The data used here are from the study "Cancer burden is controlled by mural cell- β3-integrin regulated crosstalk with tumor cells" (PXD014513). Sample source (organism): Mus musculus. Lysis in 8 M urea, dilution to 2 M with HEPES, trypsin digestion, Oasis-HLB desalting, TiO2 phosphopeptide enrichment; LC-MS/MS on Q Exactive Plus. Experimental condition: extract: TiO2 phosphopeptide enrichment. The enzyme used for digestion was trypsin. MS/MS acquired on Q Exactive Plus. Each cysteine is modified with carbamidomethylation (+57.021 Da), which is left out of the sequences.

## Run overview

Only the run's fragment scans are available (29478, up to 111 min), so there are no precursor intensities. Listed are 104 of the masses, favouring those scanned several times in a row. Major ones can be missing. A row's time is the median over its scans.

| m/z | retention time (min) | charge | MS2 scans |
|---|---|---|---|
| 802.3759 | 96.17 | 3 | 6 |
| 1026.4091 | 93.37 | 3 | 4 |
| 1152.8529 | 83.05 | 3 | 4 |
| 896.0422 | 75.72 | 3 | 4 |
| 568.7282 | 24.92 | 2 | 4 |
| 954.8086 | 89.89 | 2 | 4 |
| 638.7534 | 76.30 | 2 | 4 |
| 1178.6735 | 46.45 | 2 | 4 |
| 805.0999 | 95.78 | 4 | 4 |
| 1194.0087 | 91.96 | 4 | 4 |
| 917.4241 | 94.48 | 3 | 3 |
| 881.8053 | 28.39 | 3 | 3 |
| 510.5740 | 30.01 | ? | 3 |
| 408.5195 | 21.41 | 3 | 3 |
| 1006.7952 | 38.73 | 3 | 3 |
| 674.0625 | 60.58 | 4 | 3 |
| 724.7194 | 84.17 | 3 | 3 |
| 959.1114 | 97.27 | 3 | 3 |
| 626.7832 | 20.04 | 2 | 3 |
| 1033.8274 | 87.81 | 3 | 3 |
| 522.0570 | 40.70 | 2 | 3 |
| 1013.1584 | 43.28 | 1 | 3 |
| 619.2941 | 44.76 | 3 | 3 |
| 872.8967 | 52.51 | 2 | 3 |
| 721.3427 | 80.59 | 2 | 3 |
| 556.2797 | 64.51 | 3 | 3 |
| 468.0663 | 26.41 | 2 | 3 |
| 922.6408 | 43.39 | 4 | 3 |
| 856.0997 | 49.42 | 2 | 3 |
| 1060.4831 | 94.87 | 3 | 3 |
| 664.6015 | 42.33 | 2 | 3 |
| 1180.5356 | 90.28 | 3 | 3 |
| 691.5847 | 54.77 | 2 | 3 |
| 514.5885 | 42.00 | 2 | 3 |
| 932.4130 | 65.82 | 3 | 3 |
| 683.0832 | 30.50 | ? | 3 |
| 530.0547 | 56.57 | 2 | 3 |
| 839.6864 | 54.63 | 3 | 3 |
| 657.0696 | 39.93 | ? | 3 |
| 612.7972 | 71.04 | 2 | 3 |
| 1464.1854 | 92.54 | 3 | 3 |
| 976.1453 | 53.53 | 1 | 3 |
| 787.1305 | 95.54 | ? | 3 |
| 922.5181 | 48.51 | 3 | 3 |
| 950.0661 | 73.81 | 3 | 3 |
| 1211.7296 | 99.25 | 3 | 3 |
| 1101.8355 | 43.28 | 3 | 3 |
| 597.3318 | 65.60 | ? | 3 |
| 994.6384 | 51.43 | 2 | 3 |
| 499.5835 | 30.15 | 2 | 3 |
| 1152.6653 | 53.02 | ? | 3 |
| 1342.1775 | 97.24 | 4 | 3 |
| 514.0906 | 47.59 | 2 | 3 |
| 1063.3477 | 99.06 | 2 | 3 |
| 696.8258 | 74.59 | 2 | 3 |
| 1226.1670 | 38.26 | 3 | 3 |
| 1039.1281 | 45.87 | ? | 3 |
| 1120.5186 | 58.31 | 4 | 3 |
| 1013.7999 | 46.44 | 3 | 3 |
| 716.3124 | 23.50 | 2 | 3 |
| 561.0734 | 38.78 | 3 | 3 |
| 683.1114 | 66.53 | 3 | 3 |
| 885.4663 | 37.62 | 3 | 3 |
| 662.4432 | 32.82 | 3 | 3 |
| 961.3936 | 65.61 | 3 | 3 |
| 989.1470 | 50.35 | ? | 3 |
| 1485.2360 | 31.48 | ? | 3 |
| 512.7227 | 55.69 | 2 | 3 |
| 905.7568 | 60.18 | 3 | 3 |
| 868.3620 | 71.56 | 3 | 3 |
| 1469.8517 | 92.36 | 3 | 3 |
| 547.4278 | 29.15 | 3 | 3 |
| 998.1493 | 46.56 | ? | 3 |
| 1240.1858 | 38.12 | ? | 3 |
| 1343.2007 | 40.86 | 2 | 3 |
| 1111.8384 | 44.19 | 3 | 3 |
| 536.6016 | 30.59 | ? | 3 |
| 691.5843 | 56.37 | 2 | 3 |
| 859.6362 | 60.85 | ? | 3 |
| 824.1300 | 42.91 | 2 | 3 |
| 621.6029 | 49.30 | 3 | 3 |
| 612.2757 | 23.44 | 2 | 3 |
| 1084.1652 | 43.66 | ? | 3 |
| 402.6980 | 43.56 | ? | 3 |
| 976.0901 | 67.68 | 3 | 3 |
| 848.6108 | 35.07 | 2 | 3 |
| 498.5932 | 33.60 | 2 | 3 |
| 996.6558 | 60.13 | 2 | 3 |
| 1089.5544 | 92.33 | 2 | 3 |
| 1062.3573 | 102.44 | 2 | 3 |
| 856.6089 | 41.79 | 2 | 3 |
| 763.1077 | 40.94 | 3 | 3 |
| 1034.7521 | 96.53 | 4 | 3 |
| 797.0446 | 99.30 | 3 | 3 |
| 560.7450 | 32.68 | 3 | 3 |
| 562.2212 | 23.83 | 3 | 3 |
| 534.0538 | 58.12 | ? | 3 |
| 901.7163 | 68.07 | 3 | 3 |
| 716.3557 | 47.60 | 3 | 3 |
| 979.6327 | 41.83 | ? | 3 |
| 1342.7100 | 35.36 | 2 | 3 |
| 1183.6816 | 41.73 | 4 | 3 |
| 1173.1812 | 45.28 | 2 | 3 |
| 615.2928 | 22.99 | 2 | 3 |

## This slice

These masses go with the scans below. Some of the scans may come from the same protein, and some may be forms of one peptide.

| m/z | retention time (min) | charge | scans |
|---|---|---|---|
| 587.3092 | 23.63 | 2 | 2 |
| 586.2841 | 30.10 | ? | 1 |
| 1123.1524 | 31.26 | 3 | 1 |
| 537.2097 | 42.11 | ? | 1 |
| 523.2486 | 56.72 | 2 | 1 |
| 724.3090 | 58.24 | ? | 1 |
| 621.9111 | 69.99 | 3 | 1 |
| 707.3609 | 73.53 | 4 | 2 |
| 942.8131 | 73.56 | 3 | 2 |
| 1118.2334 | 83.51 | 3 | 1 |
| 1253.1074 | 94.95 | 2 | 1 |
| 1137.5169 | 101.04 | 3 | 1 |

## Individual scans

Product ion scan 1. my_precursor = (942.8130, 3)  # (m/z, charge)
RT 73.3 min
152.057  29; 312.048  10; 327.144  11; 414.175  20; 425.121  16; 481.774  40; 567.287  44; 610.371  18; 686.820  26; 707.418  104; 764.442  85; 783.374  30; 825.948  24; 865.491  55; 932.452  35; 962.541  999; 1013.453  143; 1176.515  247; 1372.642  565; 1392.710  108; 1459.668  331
Candidate peptides: {"S[Phospho]KS[Phospho]PPKVPIVIQDDSLPTGPPPQIR": "80%", "SKS[Phospho]PPKVPIVIQDDS[Phospho]LPTGPPPQIR": "5%"}
Positional isomers that this scan does not fully resolve.
From: SUZ RNA-binding domain-containing (Szrd1, Q6NXN1)
Annotation (top candidate):
152.057  29 <unknown>; 312.048  10 <unknown>; 327.144  11 <unknown>; 414.175  20 <unknown>; 425.121  16 <unknown>; 481.774  40 <y9^2+>; 567.287  44 <unknown>; 610.371  18 <y5>; 686.820  26 <unknown>; 707.418  104 <y6>; 764.442  85 <y7>; 783.374  30 <unknown>; 825.948  24 <unknown>; 865.491  55 <y8>; 932.452  35 <unknown>; 962.541  999 <y9>; 1013.453  143 <unknown>; 1176.515  247 <unknown>; 1372.642  565 <unknown>; 1392.710  108 <y13>; 1459.668  331 <unknown>

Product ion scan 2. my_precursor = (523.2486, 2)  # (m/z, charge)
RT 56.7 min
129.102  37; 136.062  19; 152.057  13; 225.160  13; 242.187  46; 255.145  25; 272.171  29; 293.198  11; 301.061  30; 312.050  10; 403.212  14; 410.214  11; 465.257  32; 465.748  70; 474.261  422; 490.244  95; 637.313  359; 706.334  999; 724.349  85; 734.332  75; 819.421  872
Candidate peptides: {"KLS[Phospho]FSMPR": "99%"}
From: AHNAK nucleoprotein 2 (Ahnak2, A0A7N9VR94)
Annotation:
129.102  37 <unknown>; 136.062  19 <unknown>; 152.057  13 <unknown>; 225.160  13 <b2-17>; 242.187  46 <b2>; 255.145  25 <y2-17>; 272.171  29 <y2>; 293.198  11 <unknown>; 301.061  30 <unknown>; 312.050  10 <unknown>; 403.212  14 <y3>; 410.214  11 <y7-98^2+>; 465.257  32 <unknown>; 465.748  70 <unknown>; 474.261  422 <prec-98^2+>; 490.244  95 <y4>; 637.313  359 <y5>; 706.334  999 <y6-98>; 724.349  85 <unknown>; 734.332  75 <unknown>; 819.421  872 <y7-98>

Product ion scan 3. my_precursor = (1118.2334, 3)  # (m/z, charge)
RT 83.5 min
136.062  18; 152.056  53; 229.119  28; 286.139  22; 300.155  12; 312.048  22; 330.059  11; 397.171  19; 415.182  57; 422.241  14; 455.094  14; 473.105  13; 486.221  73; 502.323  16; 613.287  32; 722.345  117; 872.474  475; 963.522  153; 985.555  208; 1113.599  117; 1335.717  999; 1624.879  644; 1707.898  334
Candidate peptides: {"VEADVAPPQVQGDLKT[Phospho]PDLSVQLPSADLELK": "75%", "VEADVAPPQVQGDLKTPDLS[Phospho]VQLPSADLELK": "15%"}
Positional isomers that this scan does not fully resolve.
From: AHNAK nucleoprotein 2 (Ahnak2, A0A7N9VR94)
Annotation (top candidate):
136.062  18 <unknown>; 152.056  53 <unknown>; 229.119  28 <b2>; 286.139  22 <internal ADV>; 300.155  12 <b3>; 312.048  22 <unknown>; 330.059  11 <unknown>; 397.171  19 <b4-18>; 415.182  57 <b4>; 422.241  14 <internal PPQV>; 455.094  14 <unknown>; 473.105  13 <unknown>; 486.221  73 <unknown>; 502.323  16 <y4>; 613.287  32 <unknown>; 722.345  117 <unknown>; 872.474  475 <y8>; 963.522  153 <unknown>; 985.555  208 <y9>; 1113.599  117 <unknown>; 1335.717  999 <y25-98^2+>; 1624.879  644 <y15>; 1707.898  334 <unknown>

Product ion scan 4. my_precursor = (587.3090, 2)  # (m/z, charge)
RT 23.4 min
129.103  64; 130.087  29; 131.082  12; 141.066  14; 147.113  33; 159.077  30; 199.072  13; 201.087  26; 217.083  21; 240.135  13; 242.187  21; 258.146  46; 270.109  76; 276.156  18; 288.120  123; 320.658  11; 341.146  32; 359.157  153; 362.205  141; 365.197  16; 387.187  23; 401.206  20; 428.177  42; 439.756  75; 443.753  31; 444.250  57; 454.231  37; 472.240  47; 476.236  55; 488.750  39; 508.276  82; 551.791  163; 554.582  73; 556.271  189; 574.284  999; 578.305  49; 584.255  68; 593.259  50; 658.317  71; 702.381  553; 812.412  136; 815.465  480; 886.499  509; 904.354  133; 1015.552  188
Candidate peptides: {"SAEAQREARR": "35%"}
From: Myosin, heavy chain 15 (Myh15, E9Q264), if the peptide is right
Annotation:
129.103  64 <unknown>; 130.087  29 <unknown>; 131.082  12 <a2>; 141.066  14 <b2-18>; 147.113  33 <unknown>; 159.077  30 <b2>; 199.072  13 <unknown>; 201.087  26 <unknown>; 217.083  21 <unknown>; 240.135  13 <unknown>; 242.187  21 <unknown>; 258.146  46 <unknown>; 270.109  76 <b3-18>; 276.156  18 <unknown>; 288.120  123 <b3>; 320.658  11 <unknown>; 341.146  32 <b4-18>; 359.157  153 <b4>; 362.205  141 <unknown>; 365.197  16 <unknown>; 387.187  23 <unknown>; 401.206  20 <unknown>; 428.177  42 <unknown>; 439.756  75 <unknown>; 443.753  31 <y7^2+>; 444.250  57 <unknown>; 454.231  37 <unknown>; 472.240  47 <unknown>; 476.236  55 <unknown>; 488.750  39 <unknown>; 508.276  82 <y8^2+>; 551.791  163 <unknown>; 554.582  73 <unknown>; 556.271  189 <unknown>; 574.284  999 <unknown>; 578.305  49 <prec-18^2+>; 584.255  68 <unknown>; 593.259  50 <unknown>; 658.317  71 <unknown>; 702.381  553 <unknown>; 812.412  136 <unknown>; 815.465  480 <y6>; 886.499  509 <y7>; 904.354  133 <unknown>; 1015.552  188 <unknown>

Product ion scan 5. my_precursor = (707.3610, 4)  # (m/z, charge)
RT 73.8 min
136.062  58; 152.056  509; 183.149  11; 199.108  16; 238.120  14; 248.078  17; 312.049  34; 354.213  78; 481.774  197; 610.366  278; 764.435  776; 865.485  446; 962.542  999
Candidate peptides: {"S[Phospho]KS[Phospho]PPKVPIVIQDDSLPTGPPPQIR": "35%", "SKS[Phospho]PPKVPIVIQDDS[Phospho]LPTGPPPQIR": "20%", "S[Phospho]KSPPKVPIVIQDDS[Phospho]LPTGPPPQIR": "5%"}
Positional isomers that this scan does not fully resolve.
From: SUZ RNA-binding domain-containing (Szrd1, Q6NXN1), if the peptide is right
Annotation (top candidate):
136.062  58 <unknown>; 152.056  509 <unknown>; 183.149  11 <unknown>; 199.108  16 <internal PT>; 238.120  14 <unknown>; 248.078  17 <unknown>; 312.049  34 <unknown>; 354.213  78 <y6^2+>; 481.774  197 <y9^2+>; 610.366  278 <y5>; 764.435  776 <y7>; 865.485  446 <y8>; 962.542  999 <y9>

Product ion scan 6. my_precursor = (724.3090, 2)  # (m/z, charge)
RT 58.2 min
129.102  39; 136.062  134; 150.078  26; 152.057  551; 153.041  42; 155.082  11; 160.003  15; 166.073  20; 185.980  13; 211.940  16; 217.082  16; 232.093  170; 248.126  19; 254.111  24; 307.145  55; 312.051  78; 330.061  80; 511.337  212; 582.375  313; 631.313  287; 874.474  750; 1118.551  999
Candidate peptides: {"RGIAIAYEDEGSS[Phospho]": "55%", "RGIAIAYEDEGS[Phospho]S": "35%"}
Positional isomers that this scan does not fully resolve.
From: 2-(3-amino-3-carboxypropyl)histidine synthase subunit 2 (Dph2, Q9CR25)
Annotation (top candidate):
129.102  39 <unknown>; 136.062  134 <unknown>; 150.078  26 <unknown>; 152.057  551 <unknown>; 153.041  42 <unknown>; 155.082  11 <unknown>; 160.003  15 <unknown>; 166.073  20 <unknown>; 185.980  13 <unknown>; 211.940  16 <unknown>; 217.082  16 <unknown>; 232.093  170 <y3-98>; 248.126  19 <unknown>; 254.111  24 <unknown>; 307.145  55 <unknown>; 312.051  78 <unknown>; 330.061  80 <unknown>; 511.337  212 <b5>; 582.375  313 <b6>; 631.313  287 <unknown>; 874.474  750 <b8>; 1118.551  999 <b10>

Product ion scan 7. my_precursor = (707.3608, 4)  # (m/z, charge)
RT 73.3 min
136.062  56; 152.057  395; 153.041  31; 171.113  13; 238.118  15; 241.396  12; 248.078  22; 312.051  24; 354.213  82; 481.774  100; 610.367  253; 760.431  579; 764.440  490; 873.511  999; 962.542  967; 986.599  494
Candidate peptides: {"S[Phospho]KS[Phospho]PPKVPIVIQDDSLPTGPPPQIR": "35%", "SKS[Phospho]PPKVPIVIQDDS[Phospho]LPTGPPPQIR": "15%", "S[Phospho]KSPPKVPIVIQDDS[Phospho]LPTGPPPQIR": "5%"}
Positional isomers that this scan does not fully resolve.
From: SUZ RNA-binding domain-containing (Szrd1, Q6NXN1), if the peptide is right
Annotation (top candidate):
136.062  56 <unknown>; 152.057  395 <unknown>; 153.041  31 <unknown>; 171.113  13 <unknown>; 238.118  15 <unknown>; 241.396  12 <unknown>; 248.078  22 <unknown>; 312.051  24 <unknown>; 354.213  82 <y6^2+>; 481.774  100 <y9^2+>; 610.367  253 <y5>; 760.431  579 <unknown>; 764.440  490 <y7>; 873.511  999 <unknown>; 962.542  967 <y9>; 986.599  494 <unknown>

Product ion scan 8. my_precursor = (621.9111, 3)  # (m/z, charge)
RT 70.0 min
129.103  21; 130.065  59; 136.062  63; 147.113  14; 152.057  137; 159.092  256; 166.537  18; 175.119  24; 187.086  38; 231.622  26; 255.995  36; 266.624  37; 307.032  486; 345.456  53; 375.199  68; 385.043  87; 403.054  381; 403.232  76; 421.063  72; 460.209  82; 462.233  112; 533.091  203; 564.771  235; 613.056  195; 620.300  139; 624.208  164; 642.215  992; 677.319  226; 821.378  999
Candidate peptides: {"SSDS[Phospho]WDVWGSGSASNNK": "30%", "SS[Phospho]DSWDVWGSGSASNNK": "30%", "S[Phospho]SDSWDVWGSGSASNNK": "25%"}
Positional isomers that this scan does not fully resolve.
From: ADP-ribosylation factor GTPase-activating protein 1 (Arfgap1, Q9EPJ9)
Annotation (top candidate):
129.103  21 <y1-18>; 130.065  59 <unknown>; 136.062  63 <unknown>; 147.113  14 <y1>; 152.057  137 <unknown>; 159.092  256 <imm(W)>; 166.537  18 <unknown>; 175.119  24 <unknown>; 187.086  38 <unknown>; 231.622  26 <y4^2+>; 255.995  36 <unknown>; 266.624  37 <unknown>; 307.032  486 <unknown>; 345.456  53 <unknown>; 375.199  68 <y3>; 385.043  87 <unknown>; 403.054  381 <unknown>; 403.232  76 <unknown>; 421.063  72 <unknown>; 460.209  82 <unknown>; 462.233  112 <y4>; 533.091  203 <unknown>; 564.771  235 <unknown>; 613.056  195 <unknown>; 620.300  139 <y6>; 624.208  164 <unknown>; 642.215  992 <unknown>; 677.319  226 <y7>; 821.378  999 <y9>

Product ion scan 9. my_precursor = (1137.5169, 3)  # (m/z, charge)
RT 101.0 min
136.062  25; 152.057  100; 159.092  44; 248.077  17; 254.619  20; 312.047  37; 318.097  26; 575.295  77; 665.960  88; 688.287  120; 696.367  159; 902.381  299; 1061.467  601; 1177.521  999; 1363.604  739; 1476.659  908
Candidate peptides: {"RSDAEEVDFAGWLCSTIGLNQPST[Phospho]PTHAASI": "40%", "RSDAEEVDFAGWLCSTIGLNQPS[Phospho]TPTHAASI": "20%"}
Positional isomers that this scan does not fully resolve.
From: Dual specificity mitogen-activated protein kinase kinase 1 (Map2k1, P31938), if the peptide is right
Annotation (top candidate):
136.062  25 <unknown>; 152.057  100 <unknown>; 159.092  44 <imm(W)>; 248.077  17 <unknown>; 254.619  20 <unknown>; 312.047  37 <unknown>; 318.097  26 <unknown>; 575.295  77 <unknown>; 665.960  88 <unknown>; 688.287  120 <b6>; 696.367  159 <y7>; 902.381  299 <b8>; 1061.467  601 <y10>; 1177.521  999 <b11>; 1363.604  739 <b12>; 1476.659  908 <b13>

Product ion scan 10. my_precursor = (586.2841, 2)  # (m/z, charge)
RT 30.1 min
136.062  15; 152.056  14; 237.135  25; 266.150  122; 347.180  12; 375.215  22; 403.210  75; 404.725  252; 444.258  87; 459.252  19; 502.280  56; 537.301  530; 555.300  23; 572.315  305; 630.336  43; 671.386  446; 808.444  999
Candidate peptides: {"S[Phospho]PVHVQPTAR": "90%"}
From: AHNAK nucleoprotein 2 (Ahnak2, A0A7N9VR94)
Annotation:
136.062  15 <unknown>; 152.056  14 <unknown>; 237.135  25 <internal VH>; 266.150  122 <b3-98>; 347.180  12 <unknown>; 375.215  22 <unknown>; 403.210  75 <b4-98>; 404.725  252 <y7^2+>; 444.258  87 <y4>; 459.252  19 <unknown>; 502.280  56 <b5-98>; 537.301  530 <prec-98^2+>; 555.300  23 <unknown>; 572.315  305 <y5>; 630.336  43 <b6-98>; 671.386  446 <y6>; 808.444  999 <y7>

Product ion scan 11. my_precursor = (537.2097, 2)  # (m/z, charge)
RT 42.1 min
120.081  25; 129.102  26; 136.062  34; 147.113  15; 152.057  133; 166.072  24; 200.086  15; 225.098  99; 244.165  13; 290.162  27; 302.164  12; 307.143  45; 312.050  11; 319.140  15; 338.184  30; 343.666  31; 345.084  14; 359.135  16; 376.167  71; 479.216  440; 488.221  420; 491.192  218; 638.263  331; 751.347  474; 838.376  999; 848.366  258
Candidate peptides: {"HSLFDS[Phospho]CK": "99%"}
From: Solute carrier family 15 member 4 (Slc15a4, Q91W98)
Annotation:
120.081  25 <imm(F)>; 129.102  26 <y1-18>; 136.062  34 <unknown>; 147.113  15 <y1>; 152.057  133 <unknown>; 166.072  24 <unknown>; 200.086  15 <unknown>; 225.098  99 <b2>; 244.165  13 <unknown>; 290.162  27 <unknown>; 302.164  12 <unknown>; 307.143  45 <y2>; 312.050  11 <unknown>; 319.140  15 <unknown>; 338.184  30 <b3>; 343.666  31 <unknown>; 345.084  14 <unknown>; 359.135  16 <unknown>; 376.167  71 <y3-98>; 479.216  440 <unknown>; 488.221  420 <prec-98^2+>; 491.192  218 <y4-98>; 638.263  331 <y5-98>; 751.347  474 <y6-98>; 838.376  999 <y7-98>; 848.366  258 <unknown>

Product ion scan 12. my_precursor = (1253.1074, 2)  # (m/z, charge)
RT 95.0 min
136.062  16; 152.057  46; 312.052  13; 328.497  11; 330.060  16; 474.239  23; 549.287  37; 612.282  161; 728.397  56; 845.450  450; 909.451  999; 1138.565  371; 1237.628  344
Candidate peptides: {"LLDFGS[Phospho]LSNLQVTQPTVGM[Oxidation]NFK": "40%", "LLDFGSLS[Phospho]NLQVTQPTVGM[Oxidation]NFK": "20%"}
Positional isomers that this scan does not fully resolve.
From: Small ribosomal subunit protein eS17 (Rps17, P63276), if the peptide is right
Annotation (top candidate):
136.062  16 <unknown>; 152.057  46 <unknown>; 312.052  13 <unknown>; 328.497  11 <unknown>; 330.060  16 <unknown>; 474.239  23 <unknown>; 549.287  37 <unknown>; 612.282  161 <y5>; 728.397  56 <b7-98>; 845.450  450 <y8-64>; 909.451  999 <y8>; 1138.565  371 <y10>; 1237.628  344 <y11>

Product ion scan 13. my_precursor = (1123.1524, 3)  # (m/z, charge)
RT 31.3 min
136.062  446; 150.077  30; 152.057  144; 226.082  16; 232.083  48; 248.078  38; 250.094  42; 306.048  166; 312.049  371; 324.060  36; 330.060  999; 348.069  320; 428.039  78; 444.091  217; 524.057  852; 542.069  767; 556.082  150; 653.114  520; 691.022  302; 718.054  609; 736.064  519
Candidate peptides: unidentified

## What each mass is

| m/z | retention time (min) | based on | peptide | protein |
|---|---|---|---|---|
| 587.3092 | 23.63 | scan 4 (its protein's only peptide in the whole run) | SAEAQREARR (only a guess) | Myh15, if the peptide is right (rests on one peptide) |
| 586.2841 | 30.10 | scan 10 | S[Phospho]PVHVQPTAR | Ahnak2 |
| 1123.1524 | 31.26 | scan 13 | unassigned | - |
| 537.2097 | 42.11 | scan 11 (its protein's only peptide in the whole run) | HSLFDS[Phospho]CK | Slc15a4 (rests on one peptide) |
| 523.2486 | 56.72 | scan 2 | KLS[Phospho]FSMPR | Ahnak2 |
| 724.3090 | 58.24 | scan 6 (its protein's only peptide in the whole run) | RGIAIAYEDEGSS[Phospho] (site uncertain) | Dph2 (rests on one peptide) |
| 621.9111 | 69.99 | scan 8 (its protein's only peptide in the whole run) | SSDS[Phospho]WDVWGSGSASNNK (site uncertain) | Arfgap1 (rests on one peptide) |
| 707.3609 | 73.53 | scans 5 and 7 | S[Phospho]KS[Phospho]PPKVPIVIQDDSLPTGPPPQIR (only a guess) | Szrd1, if the peptide is right |
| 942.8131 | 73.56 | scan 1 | S[Phospho]KS[Phospho]PPKVPIVIQDDSLPTGPPPQIR (site uncertain) | Szrd1 |
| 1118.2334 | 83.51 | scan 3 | VEADVAPPQVQGDLKT[Phospho]PDLSVQLPSADLELK (site uncertain) | Ahnak2 |
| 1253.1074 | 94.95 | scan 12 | LLDFGS[Phospho]LSNLQVTQPTVGM[Oxidation]NFK (only a guess) | Rps17, if the peptide is right |
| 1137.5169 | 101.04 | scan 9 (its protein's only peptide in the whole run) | RSDAEEVDFAGWLCSTIGLNQPST[Phospho]PTHAASI (only a guess) | Map2k1, if the peptide is right (rests on one peptide) |

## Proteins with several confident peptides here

- Scans 2, 3 and 10: 3 peptides of AHNAK nucleoprotein 2 (Ahnak2, A0A7N9VR94). These scans cover residues 525-555, 2764-2771 and 3383-3392 of its 3501 residues.